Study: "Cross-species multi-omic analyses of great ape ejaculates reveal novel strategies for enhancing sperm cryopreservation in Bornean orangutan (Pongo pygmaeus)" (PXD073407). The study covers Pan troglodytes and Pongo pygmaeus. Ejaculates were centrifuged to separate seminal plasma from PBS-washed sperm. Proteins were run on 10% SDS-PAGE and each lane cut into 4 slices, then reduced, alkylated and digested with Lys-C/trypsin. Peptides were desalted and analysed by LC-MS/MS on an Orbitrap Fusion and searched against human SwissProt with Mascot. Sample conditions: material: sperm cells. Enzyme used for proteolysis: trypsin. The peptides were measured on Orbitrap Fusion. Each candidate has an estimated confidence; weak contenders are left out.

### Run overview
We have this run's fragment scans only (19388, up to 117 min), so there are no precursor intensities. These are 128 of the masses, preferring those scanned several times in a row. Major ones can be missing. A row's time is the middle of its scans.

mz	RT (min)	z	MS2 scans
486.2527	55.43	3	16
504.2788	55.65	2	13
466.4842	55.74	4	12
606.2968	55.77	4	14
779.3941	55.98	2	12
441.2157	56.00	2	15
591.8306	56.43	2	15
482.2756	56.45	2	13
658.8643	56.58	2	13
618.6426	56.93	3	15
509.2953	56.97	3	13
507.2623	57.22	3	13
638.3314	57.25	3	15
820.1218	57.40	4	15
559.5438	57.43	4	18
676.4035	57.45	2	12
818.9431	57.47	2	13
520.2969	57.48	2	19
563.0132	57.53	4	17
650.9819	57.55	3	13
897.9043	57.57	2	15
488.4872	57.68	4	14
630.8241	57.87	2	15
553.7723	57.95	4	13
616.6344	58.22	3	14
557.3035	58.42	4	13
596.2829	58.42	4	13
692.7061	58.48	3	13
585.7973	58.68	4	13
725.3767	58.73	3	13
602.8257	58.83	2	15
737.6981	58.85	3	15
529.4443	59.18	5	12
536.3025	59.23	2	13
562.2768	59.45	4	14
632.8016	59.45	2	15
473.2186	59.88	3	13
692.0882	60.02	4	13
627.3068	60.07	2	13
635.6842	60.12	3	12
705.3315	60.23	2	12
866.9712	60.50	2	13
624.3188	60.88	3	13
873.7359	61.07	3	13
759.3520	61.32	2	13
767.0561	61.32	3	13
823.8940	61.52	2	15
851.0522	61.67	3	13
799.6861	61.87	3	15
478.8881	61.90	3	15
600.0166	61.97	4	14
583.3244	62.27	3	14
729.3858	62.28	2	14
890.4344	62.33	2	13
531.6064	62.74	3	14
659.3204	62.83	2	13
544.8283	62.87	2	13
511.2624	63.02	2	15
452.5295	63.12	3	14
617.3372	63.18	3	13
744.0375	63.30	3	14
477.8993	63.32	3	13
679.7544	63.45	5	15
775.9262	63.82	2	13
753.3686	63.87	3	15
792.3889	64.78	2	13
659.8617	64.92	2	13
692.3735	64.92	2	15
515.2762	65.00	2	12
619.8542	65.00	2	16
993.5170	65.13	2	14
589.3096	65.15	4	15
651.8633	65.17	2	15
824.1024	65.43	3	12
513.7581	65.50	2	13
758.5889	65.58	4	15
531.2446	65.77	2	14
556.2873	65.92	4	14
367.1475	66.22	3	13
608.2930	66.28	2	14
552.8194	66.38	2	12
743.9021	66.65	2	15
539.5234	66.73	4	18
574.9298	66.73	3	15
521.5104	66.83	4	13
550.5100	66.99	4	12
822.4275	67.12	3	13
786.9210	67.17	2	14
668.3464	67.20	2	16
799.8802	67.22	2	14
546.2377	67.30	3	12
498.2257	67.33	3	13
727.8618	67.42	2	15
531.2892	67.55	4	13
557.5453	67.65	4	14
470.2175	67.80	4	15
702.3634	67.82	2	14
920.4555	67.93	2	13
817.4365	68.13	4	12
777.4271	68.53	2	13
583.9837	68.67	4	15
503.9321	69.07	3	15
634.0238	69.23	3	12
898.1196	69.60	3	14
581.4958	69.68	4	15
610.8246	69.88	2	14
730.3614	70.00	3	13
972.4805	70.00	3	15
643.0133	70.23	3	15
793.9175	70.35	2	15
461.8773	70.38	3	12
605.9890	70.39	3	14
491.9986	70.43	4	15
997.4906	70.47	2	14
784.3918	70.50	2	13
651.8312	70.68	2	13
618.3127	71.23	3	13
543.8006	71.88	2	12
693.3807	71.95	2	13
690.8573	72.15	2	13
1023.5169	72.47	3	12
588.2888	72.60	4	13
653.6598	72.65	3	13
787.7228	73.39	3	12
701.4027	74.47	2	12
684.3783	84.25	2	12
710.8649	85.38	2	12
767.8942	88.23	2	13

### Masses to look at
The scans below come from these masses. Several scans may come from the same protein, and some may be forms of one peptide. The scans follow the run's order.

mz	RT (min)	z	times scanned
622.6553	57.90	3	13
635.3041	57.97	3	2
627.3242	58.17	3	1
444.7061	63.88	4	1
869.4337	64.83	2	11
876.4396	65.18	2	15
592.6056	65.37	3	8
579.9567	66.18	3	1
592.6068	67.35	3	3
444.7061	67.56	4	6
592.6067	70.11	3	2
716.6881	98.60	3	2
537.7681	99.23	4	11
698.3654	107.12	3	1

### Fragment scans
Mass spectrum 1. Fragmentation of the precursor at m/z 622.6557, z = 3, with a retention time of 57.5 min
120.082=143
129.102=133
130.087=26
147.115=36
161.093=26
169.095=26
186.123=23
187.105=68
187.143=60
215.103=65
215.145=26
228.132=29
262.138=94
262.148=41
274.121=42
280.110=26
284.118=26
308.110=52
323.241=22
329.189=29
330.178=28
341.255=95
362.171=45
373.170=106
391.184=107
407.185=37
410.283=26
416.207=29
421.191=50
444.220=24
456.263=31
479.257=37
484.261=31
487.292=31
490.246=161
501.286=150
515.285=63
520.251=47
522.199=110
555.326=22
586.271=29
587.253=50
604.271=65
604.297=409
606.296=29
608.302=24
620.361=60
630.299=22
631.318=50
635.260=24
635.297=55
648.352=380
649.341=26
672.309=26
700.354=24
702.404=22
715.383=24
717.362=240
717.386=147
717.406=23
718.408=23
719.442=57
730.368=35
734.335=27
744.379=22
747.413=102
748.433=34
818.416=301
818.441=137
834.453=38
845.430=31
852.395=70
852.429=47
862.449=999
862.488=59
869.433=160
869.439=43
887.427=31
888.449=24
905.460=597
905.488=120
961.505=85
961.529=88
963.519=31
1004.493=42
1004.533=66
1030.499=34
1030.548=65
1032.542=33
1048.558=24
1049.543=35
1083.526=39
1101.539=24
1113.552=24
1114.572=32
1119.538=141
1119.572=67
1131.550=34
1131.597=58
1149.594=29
Fragment matches: 862.449 b7, 905.460 y8, 604.297 y5, 648.352 b5, 818.416 y7, 490.246 y4, 501.286 b4, 717.386 y6, 120.082 imm F, 1119.538 y10, 129.102 y1-H2O, 522.199 int(C[Carbamidomethyl]FVD), 391.184 y3, 373.170 y3-H2O, 747.413 b6, 341.255 b3, 262.138 y2, 961.529 b8, 1004.533 y9, 215.103 int(VD), 1030.548 b9-H2O, 620.361 a5, 1131.597 b10-H2O, 421.191 int(IC[Carbamidomethyl]F), 631.318 b5-NH3, 362.171 int(FVD), 869.439 y15^2, 274.121 int(IC[Carbamidomethyl]), 834.453 a7, 147.115 y1, 484.261 b4-NH3, 845.430 b7-NH3, 1149.594 b10, 228.132 int(LN), 130.087 y1-NH3, 700.354 y6-NH3, 1101.539 y10-H2O, 1048.558 b9, 444.220 y8-H2O^2, 323.241 b3-H2O
Top hit: KVIC[Carbamidomethyl]FVDVSTLNVEDK
Est. probability: 99%

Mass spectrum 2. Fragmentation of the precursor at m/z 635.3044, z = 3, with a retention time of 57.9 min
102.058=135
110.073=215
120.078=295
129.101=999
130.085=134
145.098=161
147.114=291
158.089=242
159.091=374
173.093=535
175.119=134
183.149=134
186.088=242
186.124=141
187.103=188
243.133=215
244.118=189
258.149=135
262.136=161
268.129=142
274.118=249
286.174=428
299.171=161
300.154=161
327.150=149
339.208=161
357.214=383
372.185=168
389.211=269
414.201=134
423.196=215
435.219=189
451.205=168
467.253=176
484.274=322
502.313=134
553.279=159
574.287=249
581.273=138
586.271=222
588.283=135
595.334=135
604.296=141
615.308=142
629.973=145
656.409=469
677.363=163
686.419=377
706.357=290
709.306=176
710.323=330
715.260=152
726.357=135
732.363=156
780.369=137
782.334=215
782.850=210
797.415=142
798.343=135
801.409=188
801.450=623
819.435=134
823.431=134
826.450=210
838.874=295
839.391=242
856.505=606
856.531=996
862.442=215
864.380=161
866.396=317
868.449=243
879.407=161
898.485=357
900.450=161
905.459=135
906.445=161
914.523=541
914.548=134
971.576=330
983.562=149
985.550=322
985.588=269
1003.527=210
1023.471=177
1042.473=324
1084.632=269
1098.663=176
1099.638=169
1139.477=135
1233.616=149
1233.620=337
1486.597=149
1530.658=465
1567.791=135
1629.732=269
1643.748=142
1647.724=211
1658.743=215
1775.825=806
Fragment matches: none made
Top hit: none found

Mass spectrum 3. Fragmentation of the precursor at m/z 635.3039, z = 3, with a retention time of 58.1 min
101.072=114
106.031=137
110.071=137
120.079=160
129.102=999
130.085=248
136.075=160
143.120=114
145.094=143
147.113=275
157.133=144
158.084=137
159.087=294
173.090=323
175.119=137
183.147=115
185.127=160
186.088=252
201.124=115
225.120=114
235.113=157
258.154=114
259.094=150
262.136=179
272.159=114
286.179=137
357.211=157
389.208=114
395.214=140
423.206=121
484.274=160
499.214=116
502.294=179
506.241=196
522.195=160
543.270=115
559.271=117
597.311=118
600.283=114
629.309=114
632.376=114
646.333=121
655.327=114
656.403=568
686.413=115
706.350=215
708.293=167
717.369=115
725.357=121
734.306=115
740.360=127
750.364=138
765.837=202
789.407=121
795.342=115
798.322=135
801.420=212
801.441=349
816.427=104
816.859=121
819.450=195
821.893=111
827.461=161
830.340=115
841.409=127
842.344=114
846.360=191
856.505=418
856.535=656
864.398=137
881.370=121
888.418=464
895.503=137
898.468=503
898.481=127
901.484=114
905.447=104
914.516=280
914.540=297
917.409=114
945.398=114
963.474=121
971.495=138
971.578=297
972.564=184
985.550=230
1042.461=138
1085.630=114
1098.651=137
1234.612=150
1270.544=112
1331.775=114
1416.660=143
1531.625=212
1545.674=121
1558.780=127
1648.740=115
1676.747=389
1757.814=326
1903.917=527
Fragment matches: none made
Top hit: unassigned

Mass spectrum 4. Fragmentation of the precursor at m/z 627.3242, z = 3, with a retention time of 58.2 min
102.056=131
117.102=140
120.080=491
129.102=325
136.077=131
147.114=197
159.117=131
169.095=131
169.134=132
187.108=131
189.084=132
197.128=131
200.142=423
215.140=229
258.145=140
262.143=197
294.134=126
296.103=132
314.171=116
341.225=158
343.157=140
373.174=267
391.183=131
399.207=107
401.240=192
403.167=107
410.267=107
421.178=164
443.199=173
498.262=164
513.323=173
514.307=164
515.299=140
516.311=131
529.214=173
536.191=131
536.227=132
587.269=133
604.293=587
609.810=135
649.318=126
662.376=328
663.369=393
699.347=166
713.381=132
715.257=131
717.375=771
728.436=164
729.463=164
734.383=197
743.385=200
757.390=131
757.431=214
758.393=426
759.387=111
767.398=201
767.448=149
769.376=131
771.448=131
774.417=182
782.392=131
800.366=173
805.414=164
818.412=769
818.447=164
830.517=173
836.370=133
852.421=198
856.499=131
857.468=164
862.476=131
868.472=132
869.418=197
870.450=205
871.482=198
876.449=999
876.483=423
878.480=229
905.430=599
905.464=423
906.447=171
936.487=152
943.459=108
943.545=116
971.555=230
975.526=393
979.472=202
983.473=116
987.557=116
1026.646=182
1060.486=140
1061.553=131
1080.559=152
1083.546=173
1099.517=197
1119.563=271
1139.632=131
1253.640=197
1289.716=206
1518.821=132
Compared with scan 1, this peptide measures about 14.01 Da heavier. Recurring here: scan 1's y1, y2, y3, y5, y6, y7, y8 and y10. Shifted by that mass: that scan's b4 to 515.299, b7 to 876.449, b8 to 975.526.
Fragment matches: 876.449 b7, 717.375 y6, 818.412 y7, 604.293 y5, 120.080 imm F, 905.464 y8, 975.526 b8, 662.376 b5, 129.102 y1-H2O, 1119.563 y10, 373.174 y3-H2O, 147.114 y1, 262.143 y2, 401.240 int(VSTL), 515.299 b4, 609.810 y11^2, 587.269 y5-NH3, 102.056 imm E, 391.183 y3, 294.134 y5-NH3^2, 314.171 int(VDV)
Top hit: KVIC[Propionamide]FVDVSTLNVEDK
Est. probability: 70%

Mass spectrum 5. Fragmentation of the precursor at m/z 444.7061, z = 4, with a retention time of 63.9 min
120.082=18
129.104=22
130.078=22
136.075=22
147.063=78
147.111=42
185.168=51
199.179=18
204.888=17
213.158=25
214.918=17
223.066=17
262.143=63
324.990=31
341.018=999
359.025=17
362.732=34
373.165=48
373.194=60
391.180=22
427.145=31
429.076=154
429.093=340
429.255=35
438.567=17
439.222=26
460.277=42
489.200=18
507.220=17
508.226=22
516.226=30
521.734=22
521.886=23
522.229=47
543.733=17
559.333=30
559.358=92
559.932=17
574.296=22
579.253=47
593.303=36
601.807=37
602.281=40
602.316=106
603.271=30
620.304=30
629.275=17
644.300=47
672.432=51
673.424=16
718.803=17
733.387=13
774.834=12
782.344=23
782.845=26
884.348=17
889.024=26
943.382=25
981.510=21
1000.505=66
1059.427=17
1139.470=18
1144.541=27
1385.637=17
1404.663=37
Fragment matches: 262.143 y2, 373.194 b3, 185.168 a2, 373.165 y3-H2O, 579.253 y10^2, 147.111 y1, 782.845 y13^2 iso1, 213.158 b2, 782.344 y13^2, 391.180 y3, 120.082 imm F, 1139.470 y10-H2O, 1385.637 b12
Top hit: VIC[Carbamidomethyl]FVDVSTLNVEDK with a calcium ion in place of two protons (+37.947 Da) (unlocalised)
Est. probability: 40%

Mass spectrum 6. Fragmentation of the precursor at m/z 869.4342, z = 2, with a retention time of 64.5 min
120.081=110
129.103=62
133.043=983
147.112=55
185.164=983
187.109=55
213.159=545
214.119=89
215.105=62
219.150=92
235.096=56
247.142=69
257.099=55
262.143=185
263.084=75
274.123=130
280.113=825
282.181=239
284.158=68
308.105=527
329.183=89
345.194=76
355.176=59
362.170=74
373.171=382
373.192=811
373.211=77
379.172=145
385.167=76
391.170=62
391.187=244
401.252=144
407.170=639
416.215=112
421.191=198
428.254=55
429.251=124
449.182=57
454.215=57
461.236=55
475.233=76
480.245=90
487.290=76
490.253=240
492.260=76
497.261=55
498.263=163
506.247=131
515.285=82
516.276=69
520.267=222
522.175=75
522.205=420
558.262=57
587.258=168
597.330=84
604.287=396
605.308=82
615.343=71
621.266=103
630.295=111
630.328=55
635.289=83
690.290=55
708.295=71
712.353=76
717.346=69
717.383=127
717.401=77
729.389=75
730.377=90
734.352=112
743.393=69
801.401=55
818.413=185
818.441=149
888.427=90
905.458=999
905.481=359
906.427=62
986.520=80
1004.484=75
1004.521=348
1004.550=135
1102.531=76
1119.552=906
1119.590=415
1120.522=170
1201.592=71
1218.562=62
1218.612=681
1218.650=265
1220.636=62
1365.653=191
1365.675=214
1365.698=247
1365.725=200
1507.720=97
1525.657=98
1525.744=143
Relative to scan 1, the neutral mass is about 128.09 Da lighter. Recurring here: that scan's y3, y4, y5, y6, y7, y8, y9 and y10. Shifted by that mass: that scan's b3 to 213.159 (b2 here), b4 to 373.192 (b3 here), b5 to 520.267 (b4 here), b7 to 734.352 (b6 here).
Fragment matches: 905.458 y8, 185.164 a2, 133.043 imm C(cam), 1119.552 y10, 280.113 int(C[Carbamidomethyl]F-CO), 373.192 b3, 1218.612 y11, 213.159 b2, 308.105 int(C[Carbamidomethyl]F), 522.205 int(C[Carbamidomethyl]FVD), 604.287 y5, 373.171 y3-H2O, 1004.521 y9, 1365.698 y12, 391.187 y3, 490.253 y4, 520.267 b4, 421.191 int(IC[Carbamidomethyl]F), 818.413 y7, 262.143 y2, 587.258 y5-NH3, 1525.744 y13, 274.123 int(IC[Carbamidomethyl]), 717.383 y6, 734.352 b6, 416.215 int(STLN), 120.081 imm F, 1507.720 y13-H2O, 219.150 int(FV-CO), 888.427 y8-NH3, 214.119 int(NV), 329.183 int(TLN), 986.520 y9-H2O, 1102.531 y10-NH3, 345.194 a3, 362.170 int(FVD), 1201.592 y11-NH3, 247.142 int(FV), 129.103 y1-H2O, 355.176 b3-H2O, 147.112 y1, 187.109 int(VS), 801.401 y7-NH3
Top hit: VIC[Carbamidomethyl]FVDVSTLNVEDK
Est. probability: 99%

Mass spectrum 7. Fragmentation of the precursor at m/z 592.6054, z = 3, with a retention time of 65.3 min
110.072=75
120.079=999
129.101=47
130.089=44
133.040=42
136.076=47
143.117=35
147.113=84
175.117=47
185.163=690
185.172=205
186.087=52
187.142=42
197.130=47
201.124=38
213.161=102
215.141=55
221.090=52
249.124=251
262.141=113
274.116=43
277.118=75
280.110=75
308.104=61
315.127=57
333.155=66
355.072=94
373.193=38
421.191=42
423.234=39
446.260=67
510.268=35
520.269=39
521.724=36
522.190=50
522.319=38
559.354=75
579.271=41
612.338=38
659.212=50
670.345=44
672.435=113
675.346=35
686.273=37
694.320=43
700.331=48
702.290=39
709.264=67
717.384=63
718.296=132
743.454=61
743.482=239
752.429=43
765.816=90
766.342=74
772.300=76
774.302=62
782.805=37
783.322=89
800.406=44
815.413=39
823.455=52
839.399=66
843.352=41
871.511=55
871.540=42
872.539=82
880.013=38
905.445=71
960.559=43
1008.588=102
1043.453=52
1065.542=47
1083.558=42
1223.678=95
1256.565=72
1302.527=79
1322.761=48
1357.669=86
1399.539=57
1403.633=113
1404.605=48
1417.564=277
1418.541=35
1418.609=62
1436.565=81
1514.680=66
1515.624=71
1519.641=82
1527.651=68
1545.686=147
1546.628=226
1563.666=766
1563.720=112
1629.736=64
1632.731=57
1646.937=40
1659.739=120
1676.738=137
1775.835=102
Relative to scan 6, the neutral mass is about 37.94 Da heavier. Recurring here: scan 6's b2, b3, b4, y1, y2, y6 and y8. Shifted by that mass: that scan's b6 to 772.300, y11 to 1256.565, y12 to 1403.633, y13 to 1563.666.
Fragment matches: 120.079 imm F, 1563.666 y13, 185.163 a2, 1546.628 y13-NH3, 1545.686 y13-H2O, 1676.738 y14, 1659.739 y14-NH3, 262.141 y2, 1403.633 y12, 213.161 b2, 147.113 y1, 772.300 b6, 280.110 int(C[Carbamidomethyl]F-CO), 1256.565 y11, 905.445 y8, 1514.680 b13, 1629.736 b14, 717.384 y6, 308.104 int(C[Carbamidomethyl]F), 215.141 int(TL), 129.101 y1-H2O, 197.130 int(TL-H2O), 800.406 y7-H2O, 187.142 int(TL-CO), 421.191 int(IC[Carbamidomethyl]F), 520.269 b4, 373.193 b3
Top hit: VIC[Carbamidomethyl]FVDVSTLNVEDK and a calcium ion in place of two protons (+37.947 Da), position not fixed by the fragments
Est. probability: 90%

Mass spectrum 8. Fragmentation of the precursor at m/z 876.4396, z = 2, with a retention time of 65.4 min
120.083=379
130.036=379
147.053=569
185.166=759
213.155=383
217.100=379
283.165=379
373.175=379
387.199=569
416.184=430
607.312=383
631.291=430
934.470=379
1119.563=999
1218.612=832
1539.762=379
Fragment matches: 1119.563 y10, 1218.612 y11, 185.166 a2, 387.199 b3, 120.083 imm F, 373.175 y3-H2O, 934.470 b8, 1539.762 y13
Top hit: VIC[Propionamide]FVDVSTLNVEDK
Est. probability: 40%

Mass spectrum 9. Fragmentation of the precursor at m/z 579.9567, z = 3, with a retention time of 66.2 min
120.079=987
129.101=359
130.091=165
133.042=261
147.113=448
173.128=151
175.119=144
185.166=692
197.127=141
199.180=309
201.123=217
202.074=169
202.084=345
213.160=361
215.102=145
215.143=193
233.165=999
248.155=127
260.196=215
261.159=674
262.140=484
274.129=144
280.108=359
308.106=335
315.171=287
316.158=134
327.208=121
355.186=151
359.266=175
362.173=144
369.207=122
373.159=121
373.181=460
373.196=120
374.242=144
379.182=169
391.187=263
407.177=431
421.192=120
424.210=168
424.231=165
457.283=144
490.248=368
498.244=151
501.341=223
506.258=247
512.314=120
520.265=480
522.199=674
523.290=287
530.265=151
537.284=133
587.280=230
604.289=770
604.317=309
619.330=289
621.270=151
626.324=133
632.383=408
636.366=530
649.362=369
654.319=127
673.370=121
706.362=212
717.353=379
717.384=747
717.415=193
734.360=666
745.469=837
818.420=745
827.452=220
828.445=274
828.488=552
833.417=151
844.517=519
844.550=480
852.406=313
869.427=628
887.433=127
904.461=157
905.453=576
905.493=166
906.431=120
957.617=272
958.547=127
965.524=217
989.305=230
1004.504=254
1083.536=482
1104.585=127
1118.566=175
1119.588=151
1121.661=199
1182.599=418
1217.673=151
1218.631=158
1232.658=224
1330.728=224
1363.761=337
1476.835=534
The same neutral mass as scan 6, in a different charge state, but 2 min later. The peaks in common include that scan's y2, y3, y4, y5, y6, y7, y8 and y11.
Fragment matches: 120.079 imm F, 604.289 y5, 717.384 y6, 818.420 y7, 185.166 a2, 734.360 b6, 905.453 y8, 262.140 y2, 520.265 b4, 147.113 y1, 407.177 int(C[Carbamidomethyl]FV), 490.248 y4, 213.160 b2, 129.101 y1-H2O, 619.330 b5, 391.187 y3, 706.362 a6, 1218.631 y11, 355.186 b3-H2O, 833.417 b7, 362.173 int(FVD), 887.433 y8-H2O, 373.196 b3, 421.192 int(IC[Carbamidomethyl]F)
Top hit: VIC[Carbamidomethyl]FVDVSTLNVEDK
Est. probability: 99%

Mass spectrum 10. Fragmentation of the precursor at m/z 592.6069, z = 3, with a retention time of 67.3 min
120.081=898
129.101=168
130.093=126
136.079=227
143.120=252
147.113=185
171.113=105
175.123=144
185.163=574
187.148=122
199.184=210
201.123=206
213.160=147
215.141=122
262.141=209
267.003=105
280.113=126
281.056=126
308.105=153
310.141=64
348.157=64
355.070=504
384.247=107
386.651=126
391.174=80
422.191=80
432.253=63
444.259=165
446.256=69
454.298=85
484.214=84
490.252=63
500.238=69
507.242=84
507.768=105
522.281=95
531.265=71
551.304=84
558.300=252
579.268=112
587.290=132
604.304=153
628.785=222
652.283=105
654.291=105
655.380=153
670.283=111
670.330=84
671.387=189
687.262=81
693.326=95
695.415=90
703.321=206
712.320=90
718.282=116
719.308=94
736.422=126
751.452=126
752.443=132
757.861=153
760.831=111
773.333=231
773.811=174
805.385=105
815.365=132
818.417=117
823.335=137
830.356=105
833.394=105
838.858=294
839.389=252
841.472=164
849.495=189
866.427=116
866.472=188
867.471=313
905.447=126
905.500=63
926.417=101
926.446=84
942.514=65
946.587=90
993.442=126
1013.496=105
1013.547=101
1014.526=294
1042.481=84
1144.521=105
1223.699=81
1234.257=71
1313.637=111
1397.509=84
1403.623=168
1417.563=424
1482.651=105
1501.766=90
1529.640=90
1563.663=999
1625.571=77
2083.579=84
Same precursor as scan 7, but 2 min later. Recurring here: scan 7's b2, y1, y2, y8, y12 and y13.
Fragment matches: 1563.663 y13, 120.081 imm F, 185.163 a2, 773.333 y13-H2O^2, 628.785 y11^2, 262.141 y2, 147.113 y1, 773.811 y13-NH3^2, 129.101 y1-H2O, 1403.623 y12, 604.304 y5, 213.160 b2, 905.447 y8, 818.417 y7, 830.356 y14-NH3^2, 693.326 y12-H2O^2, 490.252 y4
Top hit: VIC[Carbamidomethyl]FVDVSTLNVEDK, carrying a calcium ion in place of two protons (+37.947 Da) at an undetermined site
Est. probability: 90%

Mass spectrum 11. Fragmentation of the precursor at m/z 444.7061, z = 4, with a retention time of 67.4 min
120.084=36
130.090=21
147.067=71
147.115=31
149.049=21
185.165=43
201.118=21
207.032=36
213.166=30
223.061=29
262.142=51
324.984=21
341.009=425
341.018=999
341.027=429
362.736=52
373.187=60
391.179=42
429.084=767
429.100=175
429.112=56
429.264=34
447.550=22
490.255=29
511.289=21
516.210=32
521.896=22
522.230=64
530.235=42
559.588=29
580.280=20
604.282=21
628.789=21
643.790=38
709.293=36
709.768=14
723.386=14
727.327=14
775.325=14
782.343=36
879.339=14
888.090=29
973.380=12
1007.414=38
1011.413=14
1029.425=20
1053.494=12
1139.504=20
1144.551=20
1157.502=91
Fragment matches: 1157.502 y10, 373.187 b3, 262.142 y2, 185.165 a2, 391.179 y3, 782.343 y13^2, 147.115 y1, 490.255 y4, 604.282 y5, 628.789 y11^2, 1139.504 y10-H2O
Top hit: VIC[Carbamidomethyl]FVDVSTLNVEDK + a calcium ion in place of two protons (+37.947 Da) (site open)
Est. probability: 40%

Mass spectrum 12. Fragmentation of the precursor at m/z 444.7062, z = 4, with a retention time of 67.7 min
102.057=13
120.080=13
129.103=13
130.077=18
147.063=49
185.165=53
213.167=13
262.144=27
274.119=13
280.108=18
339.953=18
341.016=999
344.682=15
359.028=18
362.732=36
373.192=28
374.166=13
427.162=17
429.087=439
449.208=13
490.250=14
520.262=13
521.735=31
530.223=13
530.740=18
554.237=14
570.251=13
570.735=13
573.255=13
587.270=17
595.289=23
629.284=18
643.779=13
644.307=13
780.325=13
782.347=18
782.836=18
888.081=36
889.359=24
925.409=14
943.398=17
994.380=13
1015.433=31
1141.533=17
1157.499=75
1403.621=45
The same neutral mass as scan 7, in a different charge state, but 2 min later. A modification may sit on another residue here, which would move the fragments between the two sites. Shared peaks include that scan's b3, b4, y2 and y12.
Fragment matches: 1157.499 y10, 185.165 a2, 1403.621 y12, 521.735 y9^2, 373.192 b3, 262.144 y2, 782.347 y13^2, 943.398 y8, 925.409 y8-H2O, 520.262 b4, 120.080 imm F, 129.103 y1-H2O, 570.251 y10-H2O^2, 570.735 y10-NH3^2
Top hit: VIC[Carbamidomethyl]FVDVSTLNVEDK and a calcium ion in place of two protons (+37.947 Da), position not fixed by the fragments
Est. probability: 90%

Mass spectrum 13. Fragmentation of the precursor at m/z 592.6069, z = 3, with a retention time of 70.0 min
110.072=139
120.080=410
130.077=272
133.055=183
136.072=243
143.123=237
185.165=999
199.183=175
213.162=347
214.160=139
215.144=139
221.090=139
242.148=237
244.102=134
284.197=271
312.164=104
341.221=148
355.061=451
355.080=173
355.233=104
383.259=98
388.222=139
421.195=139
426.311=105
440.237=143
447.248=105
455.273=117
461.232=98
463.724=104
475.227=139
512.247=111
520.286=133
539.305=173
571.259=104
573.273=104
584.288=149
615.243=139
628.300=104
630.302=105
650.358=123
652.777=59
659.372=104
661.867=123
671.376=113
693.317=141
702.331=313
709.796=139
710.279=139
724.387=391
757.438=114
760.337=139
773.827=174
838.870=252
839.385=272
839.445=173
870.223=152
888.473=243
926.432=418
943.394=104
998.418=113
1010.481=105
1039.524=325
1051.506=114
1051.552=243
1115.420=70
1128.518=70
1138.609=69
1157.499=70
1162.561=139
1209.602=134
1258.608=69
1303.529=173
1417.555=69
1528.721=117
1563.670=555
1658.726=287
Fragment matches: none made
Top hit: none found

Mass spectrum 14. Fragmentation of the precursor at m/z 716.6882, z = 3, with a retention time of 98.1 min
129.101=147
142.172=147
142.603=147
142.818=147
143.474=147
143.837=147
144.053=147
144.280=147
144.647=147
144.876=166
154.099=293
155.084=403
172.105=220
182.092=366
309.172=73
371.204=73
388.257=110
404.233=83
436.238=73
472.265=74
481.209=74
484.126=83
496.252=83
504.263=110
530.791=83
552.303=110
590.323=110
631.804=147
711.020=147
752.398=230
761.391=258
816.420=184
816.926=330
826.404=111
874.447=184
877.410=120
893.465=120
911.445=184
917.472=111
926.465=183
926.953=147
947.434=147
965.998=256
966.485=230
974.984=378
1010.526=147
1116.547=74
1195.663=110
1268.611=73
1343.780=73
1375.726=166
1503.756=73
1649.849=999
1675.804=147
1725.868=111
Fragment matches: 1649.849 y14, 974.984 y17^2, 182.092 b2-H2O, 816.926 y14-NH3^2, 965.998 y17-H2O^2, 966.485 y17-NH3^2, 172.105 a2, 874.447 y15-NH3^2, 816.420 y14-H2O^2, 926.465 y16^2, 129.101 y1-H2O, 711.020 prec-NH3^3, 1010.526 y18^2, 917.472 y16-H2O^2, 388.257 y3, 481.209 b5-H2O, 1503.756 b14-NH3
Top hit: QAPSDPVSVLNWLLSDLQK, carrying a calcium ion in place of two protons (+37.947 Da) at an undetermined site
Est. probability: 25%

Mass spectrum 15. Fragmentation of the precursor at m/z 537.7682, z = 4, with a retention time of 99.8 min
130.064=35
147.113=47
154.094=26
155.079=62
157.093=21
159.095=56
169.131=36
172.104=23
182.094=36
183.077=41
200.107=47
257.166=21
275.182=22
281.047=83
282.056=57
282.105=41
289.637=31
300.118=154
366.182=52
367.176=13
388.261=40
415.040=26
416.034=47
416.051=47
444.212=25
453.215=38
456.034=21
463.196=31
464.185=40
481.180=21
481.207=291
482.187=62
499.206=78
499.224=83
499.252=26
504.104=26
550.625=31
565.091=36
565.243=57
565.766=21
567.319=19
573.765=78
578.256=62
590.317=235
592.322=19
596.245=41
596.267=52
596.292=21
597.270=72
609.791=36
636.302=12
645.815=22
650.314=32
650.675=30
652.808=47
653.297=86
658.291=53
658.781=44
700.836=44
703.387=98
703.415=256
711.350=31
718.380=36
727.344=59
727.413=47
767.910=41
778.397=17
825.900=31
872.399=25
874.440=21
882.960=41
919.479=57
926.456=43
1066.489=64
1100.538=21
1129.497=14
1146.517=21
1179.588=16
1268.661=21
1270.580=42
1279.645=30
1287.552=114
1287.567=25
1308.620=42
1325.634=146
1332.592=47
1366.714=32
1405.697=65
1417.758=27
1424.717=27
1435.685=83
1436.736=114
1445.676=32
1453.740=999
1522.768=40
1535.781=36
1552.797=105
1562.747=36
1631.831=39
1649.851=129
Fragment matches: none made
Top hit: unassigned

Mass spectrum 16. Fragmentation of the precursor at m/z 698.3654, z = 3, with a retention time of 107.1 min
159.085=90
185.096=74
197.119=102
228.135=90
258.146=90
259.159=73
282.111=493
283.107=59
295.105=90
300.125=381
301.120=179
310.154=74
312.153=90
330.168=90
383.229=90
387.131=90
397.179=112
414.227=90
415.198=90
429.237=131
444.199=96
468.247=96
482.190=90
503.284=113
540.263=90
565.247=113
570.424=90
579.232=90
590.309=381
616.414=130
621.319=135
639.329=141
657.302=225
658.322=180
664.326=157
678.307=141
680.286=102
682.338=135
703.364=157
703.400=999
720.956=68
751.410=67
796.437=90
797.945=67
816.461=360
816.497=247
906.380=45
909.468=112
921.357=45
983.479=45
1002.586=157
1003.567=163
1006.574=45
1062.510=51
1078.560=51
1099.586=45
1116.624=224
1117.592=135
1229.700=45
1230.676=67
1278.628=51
Fragment matches: 703.400 y6, 590.309 y5, 816.497 y7, 1116.624 y9, 678.307 b7, 429.237 int(LLSD), 503.284 y4, 579.232 b6, 258.146 y2-NH3, 383.229 int(PVSV), 482.190 b5, 797.945 y14-NH3^2, 1099.586 y9-NH3, 1229.700 y10
Top hit: [Gln->pyro-Glu]-QAPSDPVSVLNWLLSDLQK
Est. probability: 99%

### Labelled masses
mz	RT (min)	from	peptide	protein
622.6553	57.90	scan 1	KVIC[Carbamidomethyl]FVDVSTLNVEDK	AKAP4 isoform 1 (A0A2J8JH75)
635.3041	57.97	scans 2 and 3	unassigned	-
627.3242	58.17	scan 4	KVIC[Propionamide]FVDVSTLNVEDK (uncertain)	AKAP4 isoform 1 (A0A2J8JH75), if the peptide is right
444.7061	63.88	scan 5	VIC[Carbamidomethyl]FVDVSTLNVEDK + a calcium ion in place of two protons (+37.947 Da) (site open) (only a guess)	AKAP4 isoform 1 (A0A2J8JH75), if the peptide is right
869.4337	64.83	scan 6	VIC[Carbamidomethyl]FVDVSTLNVEDK	AKAP4 isoform 1 (A0A2J8JH75)
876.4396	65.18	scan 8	VIC[Propionamide]FVDVSTLNVEDK (only a guess)	AKAP4 isoform 1 (A0A2J8JH75), if the peptide is right
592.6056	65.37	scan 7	VIC[Carbamidomethyl]FVDVSTLNVEDK plus a calcium ion in place of two protons (+37.947 Da), site not determined	AKAP4 isoform 1 (A0A2J8JH75)
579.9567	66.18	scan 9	VIC[Carbamidomethyl]FVDVSTLNVEDK	AKAP4 isoform 1 (A0A2J8JH75)
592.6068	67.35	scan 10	VIC[Carbamidomethyl]FVDVSTLNVEDK with a calcium ion in place of two protons (+37.947 Da); the site is not settled	AKAP4 isoform 1 (A0A2J8JH75)
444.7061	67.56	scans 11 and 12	VIC[Carbamidomethyl]FVDVSTLNVEDK + a calcium ion in place of two protons (+37.947 Da) (site open)	AKAP4 isoform 1 (A0A2J8JH75)
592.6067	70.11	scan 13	unassigned	-
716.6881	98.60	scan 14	QAPSDPVSVLNWLLSDLQK plus a calcium ion in place of two protons (+37.947 Da), site not determined (only a guess)	AKAP4 isoform 1 (A0A2J8JH75), if the peptide is right
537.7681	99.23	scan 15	unassigned	-
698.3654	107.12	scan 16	[Gln->pyro-Glu]-QAPSDPVSVLNWLLSDLQK	AKAP4 isoform 1 (A0A2J8JH75)

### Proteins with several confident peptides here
- Scans 1, 6, 7, 9, 10, 12 and 16: 3 peptides of AKAP4 isoform 1 (CK820_G0047716, A0A2J8JH75). These scans cover residues 40-55 and 102-120 of its 854 residues. Scans 4, 5, 8, 11 and 14 may belong here too.